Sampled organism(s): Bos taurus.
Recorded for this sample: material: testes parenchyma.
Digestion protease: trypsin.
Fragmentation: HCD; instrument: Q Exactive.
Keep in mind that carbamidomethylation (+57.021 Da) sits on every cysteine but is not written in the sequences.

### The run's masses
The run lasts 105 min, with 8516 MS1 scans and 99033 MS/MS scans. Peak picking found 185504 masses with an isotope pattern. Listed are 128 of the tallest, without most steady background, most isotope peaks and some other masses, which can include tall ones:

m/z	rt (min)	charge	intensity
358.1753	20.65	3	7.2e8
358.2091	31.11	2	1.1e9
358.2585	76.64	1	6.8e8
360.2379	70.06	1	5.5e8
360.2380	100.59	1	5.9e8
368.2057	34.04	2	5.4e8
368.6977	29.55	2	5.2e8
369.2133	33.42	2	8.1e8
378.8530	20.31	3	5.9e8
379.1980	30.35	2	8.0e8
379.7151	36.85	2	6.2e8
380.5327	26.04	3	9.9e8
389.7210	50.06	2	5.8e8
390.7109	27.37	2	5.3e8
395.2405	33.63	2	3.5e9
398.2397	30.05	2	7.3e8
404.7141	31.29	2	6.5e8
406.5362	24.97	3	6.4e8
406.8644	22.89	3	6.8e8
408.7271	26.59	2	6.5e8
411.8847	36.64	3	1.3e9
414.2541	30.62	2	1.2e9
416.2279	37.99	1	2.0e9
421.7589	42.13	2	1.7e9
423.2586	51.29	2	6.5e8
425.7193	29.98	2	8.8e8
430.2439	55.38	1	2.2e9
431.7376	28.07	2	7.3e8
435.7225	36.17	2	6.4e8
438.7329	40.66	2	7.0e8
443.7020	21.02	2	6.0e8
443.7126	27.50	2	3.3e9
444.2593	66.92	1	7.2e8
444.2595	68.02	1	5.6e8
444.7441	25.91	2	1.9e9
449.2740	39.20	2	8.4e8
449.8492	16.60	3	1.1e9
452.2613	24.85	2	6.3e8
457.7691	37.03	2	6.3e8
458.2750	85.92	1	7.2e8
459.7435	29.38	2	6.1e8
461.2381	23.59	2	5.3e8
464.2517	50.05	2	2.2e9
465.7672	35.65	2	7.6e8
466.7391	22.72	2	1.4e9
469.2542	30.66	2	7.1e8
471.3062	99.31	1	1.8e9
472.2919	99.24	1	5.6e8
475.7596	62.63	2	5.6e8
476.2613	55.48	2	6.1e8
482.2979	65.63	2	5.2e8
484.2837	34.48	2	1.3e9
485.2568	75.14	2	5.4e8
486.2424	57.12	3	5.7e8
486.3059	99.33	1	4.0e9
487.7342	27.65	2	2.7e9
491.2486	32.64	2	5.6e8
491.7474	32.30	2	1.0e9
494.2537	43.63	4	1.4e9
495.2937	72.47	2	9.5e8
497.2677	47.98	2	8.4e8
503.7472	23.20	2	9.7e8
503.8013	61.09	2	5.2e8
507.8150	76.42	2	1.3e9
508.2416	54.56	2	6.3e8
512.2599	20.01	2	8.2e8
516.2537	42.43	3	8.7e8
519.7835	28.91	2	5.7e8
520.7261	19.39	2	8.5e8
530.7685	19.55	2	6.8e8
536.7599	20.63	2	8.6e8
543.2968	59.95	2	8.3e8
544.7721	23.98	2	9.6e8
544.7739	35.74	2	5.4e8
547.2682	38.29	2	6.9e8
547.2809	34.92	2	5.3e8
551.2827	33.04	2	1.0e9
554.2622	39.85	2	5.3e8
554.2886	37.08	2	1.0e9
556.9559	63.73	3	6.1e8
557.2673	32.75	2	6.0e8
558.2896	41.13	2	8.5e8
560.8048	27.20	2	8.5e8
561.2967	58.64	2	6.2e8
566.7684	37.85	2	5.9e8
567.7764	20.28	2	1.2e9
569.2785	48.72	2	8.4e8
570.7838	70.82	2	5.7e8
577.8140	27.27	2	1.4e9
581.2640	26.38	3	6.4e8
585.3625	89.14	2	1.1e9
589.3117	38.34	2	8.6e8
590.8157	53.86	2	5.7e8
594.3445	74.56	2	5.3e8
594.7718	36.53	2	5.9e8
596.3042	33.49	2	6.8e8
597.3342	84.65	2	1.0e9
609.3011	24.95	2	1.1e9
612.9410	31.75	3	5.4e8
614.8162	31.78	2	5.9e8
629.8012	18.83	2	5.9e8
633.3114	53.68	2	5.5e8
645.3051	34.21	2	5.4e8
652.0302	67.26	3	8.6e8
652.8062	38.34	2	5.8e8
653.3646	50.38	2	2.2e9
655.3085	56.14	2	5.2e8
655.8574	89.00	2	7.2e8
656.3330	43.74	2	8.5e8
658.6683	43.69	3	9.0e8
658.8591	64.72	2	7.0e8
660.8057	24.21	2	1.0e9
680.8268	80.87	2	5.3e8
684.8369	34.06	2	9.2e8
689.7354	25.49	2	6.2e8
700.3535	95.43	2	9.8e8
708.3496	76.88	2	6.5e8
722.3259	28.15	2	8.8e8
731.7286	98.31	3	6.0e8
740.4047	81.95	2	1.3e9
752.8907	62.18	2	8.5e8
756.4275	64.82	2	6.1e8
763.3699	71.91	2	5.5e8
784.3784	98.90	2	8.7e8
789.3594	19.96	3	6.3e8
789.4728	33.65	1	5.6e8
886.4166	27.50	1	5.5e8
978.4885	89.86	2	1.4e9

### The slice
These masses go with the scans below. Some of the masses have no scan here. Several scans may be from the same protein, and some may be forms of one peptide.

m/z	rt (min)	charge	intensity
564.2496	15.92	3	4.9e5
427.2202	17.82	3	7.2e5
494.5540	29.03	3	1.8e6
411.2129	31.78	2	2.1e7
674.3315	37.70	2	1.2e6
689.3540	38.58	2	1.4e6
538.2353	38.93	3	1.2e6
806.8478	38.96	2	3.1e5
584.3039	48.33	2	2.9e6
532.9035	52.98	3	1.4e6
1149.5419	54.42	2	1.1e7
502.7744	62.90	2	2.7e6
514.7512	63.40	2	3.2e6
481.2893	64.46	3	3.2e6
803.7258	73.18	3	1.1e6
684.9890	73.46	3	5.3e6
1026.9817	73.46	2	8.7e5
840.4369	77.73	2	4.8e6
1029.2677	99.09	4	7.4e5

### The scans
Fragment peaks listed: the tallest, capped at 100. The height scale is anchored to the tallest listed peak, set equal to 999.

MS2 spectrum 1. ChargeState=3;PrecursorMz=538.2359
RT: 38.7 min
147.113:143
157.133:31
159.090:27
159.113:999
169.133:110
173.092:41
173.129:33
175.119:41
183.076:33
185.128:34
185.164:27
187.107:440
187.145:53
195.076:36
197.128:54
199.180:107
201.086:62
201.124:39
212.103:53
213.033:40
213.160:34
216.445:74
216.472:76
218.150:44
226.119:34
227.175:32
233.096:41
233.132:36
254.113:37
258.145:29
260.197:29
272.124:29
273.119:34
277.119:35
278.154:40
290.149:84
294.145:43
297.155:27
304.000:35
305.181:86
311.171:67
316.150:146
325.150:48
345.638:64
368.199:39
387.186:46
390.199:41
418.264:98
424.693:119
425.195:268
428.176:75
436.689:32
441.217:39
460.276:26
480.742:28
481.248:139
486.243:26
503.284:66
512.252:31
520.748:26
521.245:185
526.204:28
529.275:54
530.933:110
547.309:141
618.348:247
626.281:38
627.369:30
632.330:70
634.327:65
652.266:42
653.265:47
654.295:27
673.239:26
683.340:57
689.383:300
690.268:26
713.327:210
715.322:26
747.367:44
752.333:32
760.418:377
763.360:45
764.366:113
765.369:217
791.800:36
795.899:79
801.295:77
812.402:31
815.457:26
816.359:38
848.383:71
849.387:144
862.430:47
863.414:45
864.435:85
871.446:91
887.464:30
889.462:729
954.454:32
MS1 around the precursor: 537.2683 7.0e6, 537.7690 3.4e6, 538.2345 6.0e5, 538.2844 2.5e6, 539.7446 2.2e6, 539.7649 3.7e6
Peaks accounted for: 147.113 y1, 159.090 immonium W, 278.154 y2, 441.217 y3, 512.252 y4, 526.204 b4, 673.239 b5, 713.327 y6, 801.295 b6, 812.402 y7
Proposed sequence: SWHDM(ox)QVSNAYMK
Chance of being right: 0.90
Close rivals: nothing close
Source protein: TPD52 like 2 (TPD52L2, A0AAA9S8Y0)
Probably mixed in: SVEAAAELSAK/2 at m/z 538.28, with 187.107 b2, 218.150 y2, 305.181 y3, 316.150 b3, 387.186 b4, 418.264 y4, 547.309 y5, 618.348 y6, 689.383 y7, 760.418 y8, 889.462 y9

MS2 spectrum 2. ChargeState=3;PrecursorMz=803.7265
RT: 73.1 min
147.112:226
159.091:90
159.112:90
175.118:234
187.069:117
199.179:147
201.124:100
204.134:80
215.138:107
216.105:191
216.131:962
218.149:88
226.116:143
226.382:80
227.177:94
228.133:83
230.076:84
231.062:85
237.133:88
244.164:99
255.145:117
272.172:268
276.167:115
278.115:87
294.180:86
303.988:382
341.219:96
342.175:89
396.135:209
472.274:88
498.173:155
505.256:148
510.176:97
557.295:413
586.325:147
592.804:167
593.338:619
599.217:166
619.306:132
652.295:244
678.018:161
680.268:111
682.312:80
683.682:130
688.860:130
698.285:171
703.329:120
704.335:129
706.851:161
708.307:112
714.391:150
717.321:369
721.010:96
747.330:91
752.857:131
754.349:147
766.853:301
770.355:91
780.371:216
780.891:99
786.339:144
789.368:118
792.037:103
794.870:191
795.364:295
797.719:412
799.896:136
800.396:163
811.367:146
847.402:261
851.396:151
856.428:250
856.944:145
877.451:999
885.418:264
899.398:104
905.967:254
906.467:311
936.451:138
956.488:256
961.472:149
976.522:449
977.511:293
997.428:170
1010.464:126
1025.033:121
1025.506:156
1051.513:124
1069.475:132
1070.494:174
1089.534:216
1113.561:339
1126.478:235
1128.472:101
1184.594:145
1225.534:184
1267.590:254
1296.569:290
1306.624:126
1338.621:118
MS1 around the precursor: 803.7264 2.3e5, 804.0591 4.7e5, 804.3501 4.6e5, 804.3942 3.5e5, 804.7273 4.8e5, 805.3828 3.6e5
Peaks accounted for: 175.118 y1, 255.145 y2-NH3, 272.172 y2, 498.173 b4, 557.295 y9²⁺, 586.325 y5, 592.804 y10²⁺, 599.217 b5, 680.268 b6-H2O, 683.682 y18³⁺, 698.285 b6, 706.851 y12²⁺, 708.307 b13-H2O²⁺, 714.391 y6, 717.321 b13²⁺, 766.853 b14²⁺, 797.719 parent-H2O³⁺, 799.896 y14²⁺, 800.396 y14²⁺ 13C, 811.367 b7, 856.428 y15²⁺, 877.451 y7, 905.967 y16²⁺, 906.467 y16²⁺ 13C, 956.488 y17²⁺, 976.522 y8, 997.428 b9, 1025.033 y18²⁺, 1069.475 b19²⁺, 1089.534 y19²⁺, 1113.561 y9, 1126.478 b10, 1184.594 y10, 1225.534 b11, 1296.569 b12
Proposed sequence: ACEHTVLADEVAHVYQSNLPR
Chance of being right: 0.99
Close rivals: nothing close
Source protein: Mitochondrial antiviral-signaling protein (MAVS, A0A3Q1MIH6)

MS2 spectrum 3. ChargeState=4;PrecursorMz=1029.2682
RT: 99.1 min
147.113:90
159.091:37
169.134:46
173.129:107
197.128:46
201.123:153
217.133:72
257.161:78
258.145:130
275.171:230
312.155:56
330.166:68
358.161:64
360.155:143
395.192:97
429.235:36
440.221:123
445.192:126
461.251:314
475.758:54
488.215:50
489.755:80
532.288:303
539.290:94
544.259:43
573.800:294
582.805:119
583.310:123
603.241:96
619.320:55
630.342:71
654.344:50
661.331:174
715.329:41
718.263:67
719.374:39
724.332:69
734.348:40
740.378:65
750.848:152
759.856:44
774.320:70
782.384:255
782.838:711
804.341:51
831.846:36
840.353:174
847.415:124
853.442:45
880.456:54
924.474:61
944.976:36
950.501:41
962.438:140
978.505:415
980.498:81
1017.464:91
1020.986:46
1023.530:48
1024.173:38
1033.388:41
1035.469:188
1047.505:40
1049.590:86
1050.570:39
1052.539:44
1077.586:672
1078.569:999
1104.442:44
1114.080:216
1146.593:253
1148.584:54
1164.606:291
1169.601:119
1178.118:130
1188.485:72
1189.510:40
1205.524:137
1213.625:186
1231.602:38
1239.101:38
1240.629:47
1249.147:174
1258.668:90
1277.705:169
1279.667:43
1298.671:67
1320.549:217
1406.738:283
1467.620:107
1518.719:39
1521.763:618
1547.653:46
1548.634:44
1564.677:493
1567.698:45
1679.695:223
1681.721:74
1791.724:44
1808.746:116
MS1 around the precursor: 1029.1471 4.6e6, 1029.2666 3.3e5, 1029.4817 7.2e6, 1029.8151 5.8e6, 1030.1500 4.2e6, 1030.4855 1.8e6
Peaks accounted for: 147.113 y1, 201.123 y2-NH3, 312.155 internal DVP, 429.235 internal LLSD, 583.310 internal PVDTAV, 719.374 y20³⁺, 880.456 y16²⁺, 944.976 y17²⁺, 1017.464 b10-H2O, 1035.469 b10, 1078.569 y20²⁺, 1114.080 y21²⁺, 1169.601 y22-NH3²⁺, 1178.118 y22²⁺, 1213.625 y23²⁺, 1231.602 b12, 1240.629 y11-H2O, 1249.147 y24²⁺, 1258.668 y11, 1298.671 y25²⁺, 1518.719 b15
Proposed sequence: GLLSDSM(ox)TDVPVDTAVAAQAPAVEGLTETEAEELRAELAK
Chance of being right: 0.90
Close rivals: nothing close
Source protein: TPD52 like 2 (TPD52L2, A0AAA9S8Y0)
Probably mixed in: SFIRDYPVVSIEDPFDQDDWEAWQK/3 at m/z 1029.15, with 275.171 y2, 461.251 y3, 532.288 y4, 619.320 b5, 661.331 y5, 782.384 b6, 847.415 y6, 962.438 y7, 978.505 b8, 1164.606 b10, 1205.524 y9, 1320.549 y10, 1406.738 b12, 1467.620 y11, 1521.763 b13, 1564.677 y12, 1679.695 y13, 1808.746 y14

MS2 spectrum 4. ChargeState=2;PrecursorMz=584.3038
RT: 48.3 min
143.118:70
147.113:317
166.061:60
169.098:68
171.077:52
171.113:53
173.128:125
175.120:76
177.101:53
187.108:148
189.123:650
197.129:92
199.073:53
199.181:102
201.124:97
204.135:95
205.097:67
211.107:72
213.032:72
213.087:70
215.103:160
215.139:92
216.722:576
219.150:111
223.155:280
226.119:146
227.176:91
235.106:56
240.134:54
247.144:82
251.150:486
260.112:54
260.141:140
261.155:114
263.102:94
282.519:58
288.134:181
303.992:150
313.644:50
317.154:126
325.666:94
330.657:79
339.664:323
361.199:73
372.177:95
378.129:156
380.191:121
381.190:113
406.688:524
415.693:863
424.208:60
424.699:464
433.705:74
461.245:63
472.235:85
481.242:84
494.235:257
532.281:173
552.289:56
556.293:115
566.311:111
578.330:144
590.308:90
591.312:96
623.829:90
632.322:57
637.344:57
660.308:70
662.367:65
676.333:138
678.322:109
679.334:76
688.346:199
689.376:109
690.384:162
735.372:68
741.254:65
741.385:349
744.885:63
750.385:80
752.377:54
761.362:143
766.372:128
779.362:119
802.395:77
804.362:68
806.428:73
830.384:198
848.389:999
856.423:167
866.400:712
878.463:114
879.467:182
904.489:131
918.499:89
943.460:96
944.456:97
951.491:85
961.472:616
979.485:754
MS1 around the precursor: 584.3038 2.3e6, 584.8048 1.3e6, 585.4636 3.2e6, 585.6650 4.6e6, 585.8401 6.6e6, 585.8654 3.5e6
Peaks accounted for: 171.113 y2-H2O, 189.123 y2, 223.155 a2, 251.150 b2, 330.657 b6-H2O²⁺, 339.664 b6²⁺, 380.191 b3, 424.699 b8-H2O²⁺, 433.705 b8²⁺, 481.242 b9-H2O²⁺, 494.235 b4, 660.308 b6-H2O, 678.322 b6, 761.362 b7-H2O, 779.362 b7, 848.389 b8-H2O, 866.400 b8, 951.491 a9, 961.472 b9-H2O, 979.485 b9
Proposed sequence: IHENPSTSLLG
Chance of being right: 0.99
Close rivals: nothing close
Source protein: Mitochondrial antiviral-signaling protein (MAVS, A0A3Q1MIH6)

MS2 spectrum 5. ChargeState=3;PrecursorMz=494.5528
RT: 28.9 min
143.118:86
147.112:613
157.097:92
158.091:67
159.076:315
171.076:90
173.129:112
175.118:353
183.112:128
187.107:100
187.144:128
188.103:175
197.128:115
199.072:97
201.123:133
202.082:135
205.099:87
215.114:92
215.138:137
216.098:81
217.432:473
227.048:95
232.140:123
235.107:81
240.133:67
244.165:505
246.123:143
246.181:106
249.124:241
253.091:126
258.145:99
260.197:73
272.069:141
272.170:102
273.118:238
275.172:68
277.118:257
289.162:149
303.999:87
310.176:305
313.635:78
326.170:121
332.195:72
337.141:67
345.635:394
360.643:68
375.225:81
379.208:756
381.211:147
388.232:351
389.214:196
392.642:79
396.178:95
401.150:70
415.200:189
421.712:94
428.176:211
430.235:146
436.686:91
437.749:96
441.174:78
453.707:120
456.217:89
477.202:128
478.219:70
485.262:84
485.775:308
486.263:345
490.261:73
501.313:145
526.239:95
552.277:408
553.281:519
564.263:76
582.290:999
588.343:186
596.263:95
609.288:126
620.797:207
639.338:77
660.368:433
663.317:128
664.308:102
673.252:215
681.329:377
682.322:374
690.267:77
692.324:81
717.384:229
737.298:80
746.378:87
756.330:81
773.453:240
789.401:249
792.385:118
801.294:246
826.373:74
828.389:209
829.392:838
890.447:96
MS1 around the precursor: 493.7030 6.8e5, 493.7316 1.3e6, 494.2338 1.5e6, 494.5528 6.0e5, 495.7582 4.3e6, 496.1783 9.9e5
Peaks accounted for: 147.112 y1, 246.123 a2, 310.176 y2, 381.211 y3, 392.642 b6-NH3²⁺, 401.150 b6²⁺, 582.290 y5, 596.263 y10-NH3²⁺, 673.252 b5, 737.298 b6-CH4SO, 792.385 y7-NH3, 801.294 b6
Proposed sequence: SWHDM(ox)QVSNAYK
Chance of being right: 0.90
Close rivals: nothing close
Source protein: a variant or close relative of TPD52 like 2 (TPD52L2, A0AAA9S8Y0)

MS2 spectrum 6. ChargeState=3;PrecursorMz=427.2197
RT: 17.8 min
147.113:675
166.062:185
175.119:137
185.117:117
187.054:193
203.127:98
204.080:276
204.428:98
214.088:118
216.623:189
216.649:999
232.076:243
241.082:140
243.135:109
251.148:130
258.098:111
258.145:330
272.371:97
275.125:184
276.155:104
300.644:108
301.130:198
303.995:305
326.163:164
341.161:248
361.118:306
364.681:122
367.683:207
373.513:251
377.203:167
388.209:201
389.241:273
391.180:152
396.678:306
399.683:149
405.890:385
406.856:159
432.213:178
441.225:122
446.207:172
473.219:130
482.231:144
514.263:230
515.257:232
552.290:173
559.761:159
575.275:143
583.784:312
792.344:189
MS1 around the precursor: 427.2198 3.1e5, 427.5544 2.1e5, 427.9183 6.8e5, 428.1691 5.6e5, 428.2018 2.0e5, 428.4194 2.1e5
Peaks accounted for: 147.113 y1, 251.148 b2, 258.145 y2-H2O, 276.155 y2, 388.209 b3, 389.241 y3, 396.678 b6²⁺, 405.890 parent-CH4SO³⁺, 446.207 b7²⁺, 515.257 y8²⁺, 575.275 y9-NH3²⁺, 583.784 y9²⁺, 792.344 b6
Proposed sequence: IHHEM(ox)QVLEK
Chance of being right: 0.99
Close rivals: nothing close
Source protein: Mediator of RNA polymerase II transcription subunit 4 (MED4, Q3SYZ9)

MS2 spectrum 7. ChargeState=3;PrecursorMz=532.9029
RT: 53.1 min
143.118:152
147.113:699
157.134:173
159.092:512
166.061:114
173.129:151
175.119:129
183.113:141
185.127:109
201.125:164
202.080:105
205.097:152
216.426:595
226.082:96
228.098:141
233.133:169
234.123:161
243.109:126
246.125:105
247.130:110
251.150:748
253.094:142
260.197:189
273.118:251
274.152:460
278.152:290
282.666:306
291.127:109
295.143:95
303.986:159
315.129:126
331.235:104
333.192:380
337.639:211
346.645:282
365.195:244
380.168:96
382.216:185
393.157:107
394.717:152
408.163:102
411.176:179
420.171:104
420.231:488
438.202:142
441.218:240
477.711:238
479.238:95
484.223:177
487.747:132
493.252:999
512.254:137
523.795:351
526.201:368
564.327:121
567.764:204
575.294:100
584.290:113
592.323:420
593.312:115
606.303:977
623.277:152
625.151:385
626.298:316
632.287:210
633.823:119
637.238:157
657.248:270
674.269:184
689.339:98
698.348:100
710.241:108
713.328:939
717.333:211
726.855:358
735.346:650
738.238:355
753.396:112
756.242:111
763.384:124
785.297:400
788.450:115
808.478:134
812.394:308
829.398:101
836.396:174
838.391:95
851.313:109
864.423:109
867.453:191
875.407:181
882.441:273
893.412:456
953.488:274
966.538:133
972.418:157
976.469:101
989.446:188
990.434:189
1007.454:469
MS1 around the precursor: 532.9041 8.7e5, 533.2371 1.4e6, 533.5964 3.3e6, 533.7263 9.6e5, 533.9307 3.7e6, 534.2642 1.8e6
Relative to scan 1, the neutral mass is about 16.00 Da lighter. The peaks in common include scan 1's b4, y1, y2, y3, y4, y6 and y7. Moved by the same mass: that scan's b5 to 657.248, b6 to 785.297.
Peaks accounted for: 147.113 y1, 159.092 immonium W, 246.125 a2, 273.118 internal SNA, 278.152 y2, 393.157 b6²⁺, 411.176 b3, 441.218 y3, 512.254 y4, 526.201 b4, 626.298 y5, 657.248 b5, 713.328 y6, 785.297 b6, 812.394 y7
Proposed sequence: SWHDMQVSNAYMK
Chance of being right: 0.99
Close rivals: nothing close
Source protein: TPD52 like 2 (TPD52L2, A0AAA9S8Y0)

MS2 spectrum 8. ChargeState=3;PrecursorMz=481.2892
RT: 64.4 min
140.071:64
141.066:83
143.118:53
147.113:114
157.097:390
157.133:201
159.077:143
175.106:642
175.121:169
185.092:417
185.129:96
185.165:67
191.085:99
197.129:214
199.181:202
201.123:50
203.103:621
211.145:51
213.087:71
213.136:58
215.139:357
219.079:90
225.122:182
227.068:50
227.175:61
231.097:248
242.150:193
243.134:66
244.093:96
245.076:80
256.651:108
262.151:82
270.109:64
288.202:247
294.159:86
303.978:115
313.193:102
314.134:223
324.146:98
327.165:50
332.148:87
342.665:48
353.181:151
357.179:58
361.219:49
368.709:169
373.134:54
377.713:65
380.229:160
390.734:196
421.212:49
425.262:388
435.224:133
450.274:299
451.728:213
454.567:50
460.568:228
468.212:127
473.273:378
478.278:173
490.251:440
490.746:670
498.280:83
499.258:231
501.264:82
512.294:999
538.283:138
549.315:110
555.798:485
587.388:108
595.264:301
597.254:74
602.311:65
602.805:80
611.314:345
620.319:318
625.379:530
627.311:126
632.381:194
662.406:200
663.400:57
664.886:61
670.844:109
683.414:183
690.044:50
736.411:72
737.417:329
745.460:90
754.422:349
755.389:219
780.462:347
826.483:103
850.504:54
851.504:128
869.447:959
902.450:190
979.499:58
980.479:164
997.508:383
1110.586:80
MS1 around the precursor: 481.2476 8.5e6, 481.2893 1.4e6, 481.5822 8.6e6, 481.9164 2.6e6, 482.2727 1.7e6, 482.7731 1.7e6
Peaks accounted for: 147.113 y1, 157.133 a2, 185.129 b2, 201.123 y2-NH3, 380.229 b8²⁺, 390.734 y8²⁺, 473.273 y5, 478.278 b5, 662.406 b7, 664.886 y14²⁺, 683.414 y7, 780.462 y8, 851.504 y9
Proposed sequence: LAVGHLAPPLPTGAK
Chance of being right: 0.90
Close rivals: nothing close
Source protein: Lanosterol 14-alpha demethylase (CYP51A1, Q4PJW3)
Probably mixed in: TTELQDELSHLR/3 at m/z 481.25, with 175.121 y1, 203.103 b2, 288.202 y2, 332.148 b3, 425.262 y3, 512.294 y4, 625.379 y5, 754.422 y6, 869.447 y7, 997.508 y8, 1110.586 y9

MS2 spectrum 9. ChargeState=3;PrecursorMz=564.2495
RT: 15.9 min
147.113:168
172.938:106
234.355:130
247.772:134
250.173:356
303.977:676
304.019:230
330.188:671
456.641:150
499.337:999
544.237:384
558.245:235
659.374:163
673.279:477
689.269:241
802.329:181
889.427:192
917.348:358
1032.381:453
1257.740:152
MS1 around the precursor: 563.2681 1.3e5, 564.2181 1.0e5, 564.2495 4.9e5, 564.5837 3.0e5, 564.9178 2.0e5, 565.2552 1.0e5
Peaks accounted for: 147.113 y1, 250.173 y4²⁺, 330.188 y5²⁺, 499.337 y4, 544.237 b4, 558.245 parent-H2O³⁺, 659.374 y5, 673.279 b5, 802.329 b6, 889.427 y7, 917.348 b7, 1032.381 b8
Proposed sequence: REEEEEDDCPVRK
Chance of being right: 0.99
Close rivals: nothing close
Source protein: CCDC117 protein (CCDC117, A7Z058)

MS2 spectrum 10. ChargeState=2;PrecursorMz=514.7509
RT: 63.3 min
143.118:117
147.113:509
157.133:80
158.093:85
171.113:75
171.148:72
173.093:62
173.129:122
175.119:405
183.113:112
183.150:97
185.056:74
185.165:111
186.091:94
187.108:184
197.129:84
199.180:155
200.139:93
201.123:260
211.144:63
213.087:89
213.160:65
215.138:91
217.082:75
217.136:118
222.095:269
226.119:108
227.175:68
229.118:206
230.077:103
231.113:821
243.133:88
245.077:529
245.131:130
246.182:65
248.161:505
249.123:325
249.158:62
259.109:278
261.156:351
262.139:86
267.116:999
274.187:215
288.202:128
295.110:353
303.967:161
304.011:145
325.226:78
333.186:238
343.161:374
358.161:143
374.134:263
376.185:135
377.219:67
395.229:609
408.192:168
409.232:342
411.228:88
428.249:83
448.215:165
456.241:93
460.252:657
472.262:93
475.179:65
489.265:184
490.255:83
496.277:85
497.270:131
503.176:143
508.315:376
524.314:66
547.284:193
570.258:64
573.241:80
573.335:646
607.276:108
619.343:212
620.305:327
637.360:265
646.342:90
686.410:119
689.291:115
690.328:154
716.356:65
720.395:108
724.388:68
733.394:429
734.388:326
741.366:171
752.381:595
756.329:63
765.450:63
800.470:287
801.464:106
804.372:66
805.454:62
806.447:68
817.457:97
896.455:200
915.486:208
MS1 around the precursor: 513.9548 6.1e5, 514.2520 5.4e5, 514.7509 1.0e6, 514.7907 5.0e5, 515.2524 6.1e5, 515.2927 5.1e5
Peaks accounted for: 147.113 y1, 248.161 y2, 249.123 a2, 259.109 b2-H2O, 358.161 internal DEI, 374.134 b3-H2O, 377.219 y3-H2O, 395.229 y3, 503.176 b4-H2O, 508.315 y4, 619.343 y5-H2O, 637.360 y5, 752.381 y6
Proposed sequence: EFDEIFTK
Chance of being right: 0.99
Close rivals: nothing close
Source protein: CCDC117 protein (CCDC117, A7Z058)
Probably mixed in: LDNLLGEVR/2 at m/z 514.79, with 175.119 y1, 229.118 b2, 274.187 y2, 343.161 b3, 460.252 y4, 573.335 y5, 915.486 y8

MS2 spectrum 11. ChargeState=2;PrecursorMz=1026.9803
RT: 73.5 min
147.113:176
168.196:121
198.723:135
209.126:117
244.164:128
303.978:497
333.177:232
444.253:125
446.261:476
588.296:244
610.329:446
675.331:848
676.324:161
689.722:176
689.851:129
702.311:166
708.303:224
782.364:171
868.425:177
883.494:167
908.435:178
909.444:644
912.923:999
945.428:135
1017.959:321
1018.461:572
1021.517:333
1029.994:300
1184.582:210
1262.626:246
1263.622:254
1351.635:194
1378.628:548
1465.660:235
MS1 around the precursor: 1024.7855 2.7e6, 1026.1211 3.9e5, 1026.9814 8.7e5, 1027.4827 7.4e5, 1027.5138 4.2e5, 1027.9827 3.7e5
Peaks accounted for: 147.113 y1, 333.177 y3, 588.296 y6, 675.331 y7, 676.324 y12²⁺, 702.311 b6, 782.364 y14²⁺, 912.923 y16²⁺, 945.428 b17-NH3²⁺, 1017.959 parent-H2O²⁺, 1018.461 parent-NH3²⁺, 1351.635 y12, 1378.628 b11, 1465.660 b12
Proposed sequence: LDFNPDRYLEDSPASGEK
Chance of being right: 0.90
Close rivals: nothing close
Source protein: Lanosterol 14-alpha demethylase (CYP51A1, Q4PJW3)

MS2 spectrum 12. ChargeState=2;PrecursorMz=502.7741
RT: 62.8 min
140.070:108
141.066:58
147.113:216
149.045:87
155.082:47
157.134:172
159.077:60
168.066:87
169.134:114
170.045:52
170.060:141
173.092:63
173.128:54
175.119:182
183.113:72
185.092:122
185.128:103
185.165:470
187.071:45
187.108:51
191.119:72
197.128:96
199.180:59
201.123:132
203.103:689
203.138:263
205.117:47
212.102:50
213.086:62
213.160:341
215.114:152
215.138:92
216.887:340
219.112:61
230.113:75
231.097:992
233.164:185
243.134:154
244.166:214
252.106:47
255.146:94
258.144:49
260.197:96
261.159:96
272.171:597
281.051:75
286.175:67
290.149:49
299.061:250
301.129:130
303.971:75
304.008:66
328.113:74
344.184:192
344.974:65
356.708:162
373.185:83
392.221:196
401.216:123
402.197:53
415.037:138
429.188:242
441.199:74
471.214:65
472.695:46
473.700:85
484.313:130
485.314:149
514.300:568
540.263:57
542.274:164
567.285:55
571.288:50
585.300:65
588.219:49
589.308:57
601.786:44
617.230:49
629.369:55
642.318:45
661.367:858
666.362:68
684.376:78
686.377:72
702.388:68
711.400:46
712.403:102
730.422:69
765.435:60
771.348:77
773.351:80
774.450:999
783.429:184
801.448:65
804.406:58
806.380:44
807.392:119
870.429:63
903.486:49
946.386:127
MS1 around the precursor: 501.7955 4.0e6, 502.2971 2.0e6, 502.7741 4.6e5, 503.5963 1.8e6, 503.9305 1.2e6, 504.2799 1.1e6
Peaks accounted for: 175.119 y1, 203.103 a2, 213.086 b2-H2O, 231.097 b2, 255.146 y2-NH3, 272.171 y2, 344.184 b3, 401.216 y3, 514.300 y4, 661.367 y5, 774.450 y6, 903.486 y7
Proposed sequence: TELFLEPR
Chance of being right: 0.99
Close rivals: nothing close
Source protein: CCDC117 protein (CCDC117, A7Z058)

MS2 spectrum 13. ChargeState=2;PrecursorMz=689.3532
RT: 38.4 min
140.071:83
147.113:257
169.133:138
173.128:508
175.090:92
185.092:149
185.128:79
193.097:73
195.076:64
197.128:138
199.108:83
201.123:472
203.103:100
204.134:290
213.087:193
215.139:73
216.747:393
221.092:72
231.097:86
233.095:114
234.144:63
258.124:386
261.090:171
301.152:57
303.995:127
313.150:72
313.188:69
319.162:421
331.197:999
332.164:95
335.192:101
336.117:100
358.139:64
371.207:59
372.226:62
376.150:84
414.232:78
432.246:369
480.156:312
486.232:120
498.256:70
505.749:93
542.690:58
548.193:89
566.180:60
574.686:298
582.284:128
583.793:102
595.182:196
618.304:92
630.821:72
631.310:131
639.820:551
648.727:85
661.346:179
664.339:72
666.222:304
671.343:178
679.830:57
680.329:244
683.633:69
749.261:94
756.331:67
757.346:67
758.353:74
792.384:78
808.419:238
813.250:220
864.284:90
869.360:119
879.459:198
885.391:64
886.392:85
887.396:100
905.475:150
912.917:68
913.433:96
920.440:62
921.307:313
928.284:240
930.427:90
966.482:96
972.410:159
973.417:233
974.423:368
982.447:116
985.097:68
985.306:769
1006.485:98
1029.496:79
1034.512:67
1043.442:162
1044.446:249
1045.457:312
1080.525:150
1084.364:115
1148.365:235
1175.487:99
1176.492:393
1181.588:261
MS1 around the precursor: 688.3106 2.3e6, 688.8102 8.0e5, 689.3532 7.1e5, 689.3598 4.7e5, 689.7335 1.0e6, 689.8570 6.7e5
Peaks accounted for: 147.113 y1, 169.133 a2, 197.128 b2, 234.144 y2, 313.150 internal PTN, 313.188 y3-H2O, 331.197 y3, 582.284 y12-H2O²⁺, 630.821 y13-H2O²⁺, 631.310 y13-NH3²⁺, 639.820 y13²⁺, 661.346 y7, 757.346 b8-NH3, 808.419 y8, 879.459 y9, 930.427 b10-H2O, 966.482 y10, 1029.496 b11-H2O, 1080.525 y11, 1181.588 y12
Proposed sequence: VPTNSAFGSSVPSK
Chance of being right: 0.99
Close rivals: nothing close
Source protein: Mitochondrial antiviral-signaling protein (MAVS, A0A3Q1MIH6)
Probably mixed in: SLMASEEEYSTK/2 at m/z 687.81, with 201.123 b2, 332.164 b3, 335.192 y3, 498.256 y4, 972.410 y8

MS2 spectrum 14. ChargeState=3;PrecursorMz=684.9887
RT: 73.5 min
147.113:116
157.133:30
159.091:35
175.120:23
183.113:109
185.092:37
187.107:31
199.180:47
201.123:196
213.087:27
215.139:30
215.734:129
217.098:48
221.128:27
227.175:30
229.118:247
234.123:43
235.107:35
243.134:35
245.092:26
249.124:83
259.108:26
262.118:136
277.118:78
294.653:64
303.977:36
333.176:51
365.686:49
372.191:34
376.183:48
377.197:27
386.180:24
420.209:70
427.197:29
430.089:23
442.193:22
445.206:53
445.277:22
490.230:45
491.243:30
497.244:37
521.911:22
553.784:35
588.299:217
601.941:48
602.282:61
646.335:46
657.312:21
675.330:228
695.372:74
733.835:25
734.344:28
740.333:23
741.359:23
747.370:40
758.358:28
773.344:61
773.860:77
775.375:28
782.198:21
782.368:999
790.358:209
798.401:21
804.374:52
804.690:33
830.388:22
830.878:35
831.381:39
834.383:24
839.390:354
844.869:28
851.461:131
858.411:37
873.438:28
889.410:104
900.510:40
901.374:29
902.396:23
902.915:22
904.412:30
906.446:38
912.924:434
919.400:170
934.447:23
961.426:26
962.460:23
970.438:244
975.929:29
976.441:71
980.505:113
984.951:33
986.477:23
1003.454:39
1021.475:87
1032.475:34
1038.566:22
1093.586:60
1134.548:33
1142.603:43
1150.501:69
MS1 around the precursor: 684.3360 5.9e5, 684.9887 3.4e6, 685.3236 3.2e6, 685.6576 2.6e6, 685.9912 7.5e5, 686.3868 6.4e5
The same neutral mass as scan 11, in a different charge state and at about the same time. Recurring here: that scan's y1, y3, y6, y7, y14²⁺ and y16²⁺.
Peaks accounted for: 147.113 y1, 185.092 internal SP, 201.123 a2, 213.087 internal PD, 215.139 internal LE-CO, 229.118 b2, 234.123 internal FN-CO, 243.134 internal LE, 262.118 internal FN, 294.653 y6²⁺, 333.176 y3, 376.183 b3, 420.209 y4, 442.193 internal PASGE, 490.230 b4, 491.243 y5, 588.299 y6, 675.330 y7, 733.835 y13²⁺, 773.860 y14-NH3²⁺, 782.368 y14²⁺, 790.358 y8, 830.388 y15-H2O²⁺, 830.878 y15-NH3²⁺, 831.381 y15-NH3²⁺ 13C, 839.390 y15²⁺, 858.411 b7, 889.410 b16²⁺, 904.412 y16-NH3²⁺, 912.924 y16²⁺, 919.400 y9, 961.426 y17-H2O²⁺, 970.438 y17²⁺, 1003.454 b8-H2O, 1021.475 b8, 1032.475 y10, 1134.548 b9
Proposed sequence: LDFNPDRYLEDSPASGEK
Chance of being right: 0.99
Close rivals: nothing close
Source protein: Lanosterol 14-alpha demethylase (CYP51A1, Q4PJW3)
Probably mixed in: EFIEGVSQFSVK/2 at m/z 685.35, with 277.118 b2, 695.372 y6, 851.461 y8, 980.505 y9, 1093.586 y10

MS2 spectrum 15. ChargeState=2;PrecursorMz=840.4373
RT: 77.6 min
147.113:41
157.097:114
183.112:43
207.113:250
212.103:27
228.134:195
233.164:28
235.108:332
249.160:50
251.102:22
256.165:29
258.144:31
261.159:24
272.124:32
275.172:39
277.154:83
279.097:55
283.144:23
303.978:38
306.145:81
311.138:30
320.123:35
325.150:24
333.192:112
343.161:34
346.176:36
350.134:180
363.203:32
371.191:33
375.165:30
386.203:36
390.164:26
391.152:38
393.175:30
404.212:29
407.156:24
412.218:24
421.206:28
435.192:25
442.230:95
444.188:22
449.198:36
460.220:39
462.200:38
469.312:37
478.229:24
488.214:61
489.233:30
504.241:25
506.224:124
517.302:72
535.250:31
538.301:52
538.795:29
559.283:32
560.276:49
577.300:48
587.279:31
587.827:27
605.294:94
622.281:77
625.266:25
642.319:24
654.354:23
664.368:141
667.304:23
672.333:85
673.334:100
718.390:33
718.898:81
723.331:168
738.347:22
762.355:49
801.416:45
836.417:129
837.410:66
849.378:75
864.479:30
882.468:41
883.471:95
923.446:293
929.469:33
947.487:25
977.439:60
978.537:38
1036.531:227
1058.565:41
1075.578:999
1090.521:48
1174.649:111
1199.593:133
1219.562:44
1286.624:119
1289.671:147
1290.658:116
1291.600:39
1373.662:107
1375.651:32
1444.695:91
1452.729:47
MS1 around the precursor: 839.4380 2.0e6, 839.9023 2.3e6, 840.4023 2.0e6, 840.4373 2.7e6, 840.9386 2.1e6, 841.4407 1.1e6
Peaks accounted for: 147.113 y1, 157.097 b2, 228.134 b3, 258.144 y2-NH3, 275.172 y2, 350.134 internal AYD, 371.191 internal LEQ, 386.203 y3-H2O, 404.212 y3, 412.218 internal VPNT, 478.229 a5, 488.214 b5-H2O, 506.224 b5, 517.302 y4, 559.283 internal PNTVF, 577.300 a6, 587.279 b6-H2O, 587.827 y10²⁺, 605.294 b6, 664.368 y5, 864.479 y7, 1075.578 y9, 1174.649 y10, 1289.671 y11, 1452.729 y12
Proposed sequence: GVAYDVPNTVFLEQK
Chance of being right: 0.99
Close rivals: nothing close
Source protein: Lanosterol 14-alpha demethylase (CYP51A1, Q4PJW3)
Probably mixed in: YAASSYLSLTSSDWK/2 at m/z 839.90, with 235.108 b2, 306.145 b3, 333.192 y2, 393.175 b4, 535.250 y4, 622.281 y5, 723.331 y6, 836.417 y7, 923.446 y8, 1036.531 y9, 1199.593 y10, 1286.624 y11, 1373.662 y12, 1444.695 y13

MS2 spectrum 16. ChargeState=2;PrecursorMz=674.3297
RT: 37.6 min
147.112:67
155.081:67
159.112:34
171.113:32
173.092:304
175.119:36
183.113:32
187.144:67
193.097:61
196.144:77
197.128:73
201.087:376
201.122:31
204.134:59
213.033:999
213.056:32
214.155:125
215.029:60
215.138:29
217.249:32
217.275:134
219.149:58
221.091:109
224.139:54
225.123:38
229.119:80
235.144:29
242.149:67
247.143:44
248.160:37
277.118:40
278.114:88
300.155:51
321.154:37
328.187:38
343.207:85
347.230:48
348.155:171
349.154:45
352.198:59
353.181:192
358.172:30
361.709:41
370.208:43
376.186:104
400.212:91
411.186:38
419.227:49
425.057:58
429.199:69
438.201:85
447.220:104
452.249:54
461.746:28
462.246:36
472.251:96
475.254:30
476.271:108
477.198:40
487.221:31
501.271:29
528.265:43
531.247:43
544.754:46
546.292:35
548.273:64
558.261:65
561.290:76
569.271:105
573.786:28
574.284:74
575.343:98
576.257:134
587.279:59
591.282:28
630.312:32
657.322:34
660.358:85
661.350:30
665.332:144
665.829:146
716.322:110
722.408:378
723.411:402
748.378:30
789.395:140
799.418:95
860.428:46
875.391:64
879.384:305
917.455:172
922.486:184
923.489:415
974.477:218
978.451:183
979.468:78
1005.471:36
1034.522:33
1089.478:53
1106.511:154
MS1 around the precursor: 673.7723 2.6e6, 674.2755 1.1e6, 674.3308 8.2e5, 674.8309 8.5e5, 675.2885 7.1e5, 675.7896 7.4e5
Peaks accounted for: 175.119 y1, 214.155 a2, 224.139 b2-H2O, 225.123 b2-NH3, 242.149 b2, 343.207 y3, 352.198 b3-H2O, 353.181 b3-NH3, 370.208 b3, 452.249 b4-NH3, 472.251 y4, 544.754 y9-H2O²⁺, 569.271 y5-H2O, 587.279 y5, 665.332 parent-H2O²⁺, 665.829 parent-H2O²⁺ 13C, 716.322 y6, 879.384 y7, 978.451 y8, 1089.478 y9-NH3, 1106.511 y9
Proposed sequence: QIQVYEDEPAR
Chance of being right: 0.99
Close rivals: nothing close
Source protein: Interleukin-1 receptor accessory protein (IL1RAP, A0A3Q1MKU4)

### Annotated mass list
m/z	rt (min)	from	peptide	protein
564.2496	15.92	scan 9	REEEEEDDCPVRK	CCDC117
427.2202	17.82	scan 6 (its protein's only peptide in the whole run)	IHHEM(ox)QVLEK	MED4 (rests on one peptide)
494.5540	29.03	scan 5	SWHDM(ox)QVSNAYK	a variant or close relative of TPD52L2
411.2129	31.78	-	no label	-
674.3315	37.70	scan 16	QIQVYEDEPAR	IL1RAP
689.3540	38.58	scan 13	VPTNSAFGSSVPSK	MAVS
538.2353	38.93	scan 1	SWHDM(ox)QVSNAYMK	TPD52L2
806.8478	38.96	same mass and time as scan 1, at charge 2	SWHDM(ox)QVSNAYMK	TPD52L2
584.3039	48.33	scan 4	IHENPSTSLLG	MAVS
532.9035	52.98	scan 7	SWHDMQVSNAYMK	TPD52L2
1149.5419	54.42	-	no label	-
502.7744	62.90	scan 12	TELFLEPR	CCDC117
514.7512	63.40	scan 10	EFDEIFTK	CCDC117
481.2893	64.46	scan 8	LAVGHLAPPLPTGAK	CYP51A1
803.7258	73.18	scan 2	ACEHTVLADEVAHVYQSNLPR	MAVS
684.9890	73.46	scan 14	LDFNPDRYLEDSPASGEK	CYP51A1
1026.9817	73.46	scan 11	LDFNPDRYLEDSPASGEK	CYP51A1
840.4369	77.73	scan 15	GVAYDVPNTVFLEQK	CYP51A1
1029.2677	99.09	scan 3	GLLSDSM(ox)TDVPVDTAVAAQAPAVEGLTETEAEELRAELAK	TPD52L2

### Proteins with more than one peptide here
- Scans 1, 3, 5 and 7: 3 peptides of TPD52 like 2 (TPD52L2, A0AAA9S8Y0) or of its close relatives.
- Scans 2, 4 and 13: 3 peptides of Mitochondrial antiviral-signaling protein (MAVS, A0A3Q1MIH6). These scans cover residues 173-193, 388-401 and 554-564 of its 615 residues.
- Scans 8, 11, 14 and 15: 3 peptides of Lanosterol 14-alpha demethylase (CYP51A1, Q4PJW3). These scans cover residues 44-58, 141-155 and 418-435 of its 502 residues.
- Scans 9, 10 and 12: 3 peptides of CCDC117 protein (CCDC117, A7Z058). These scans cover residues 72-84, 187-194 and 249-256 of its 278 residues.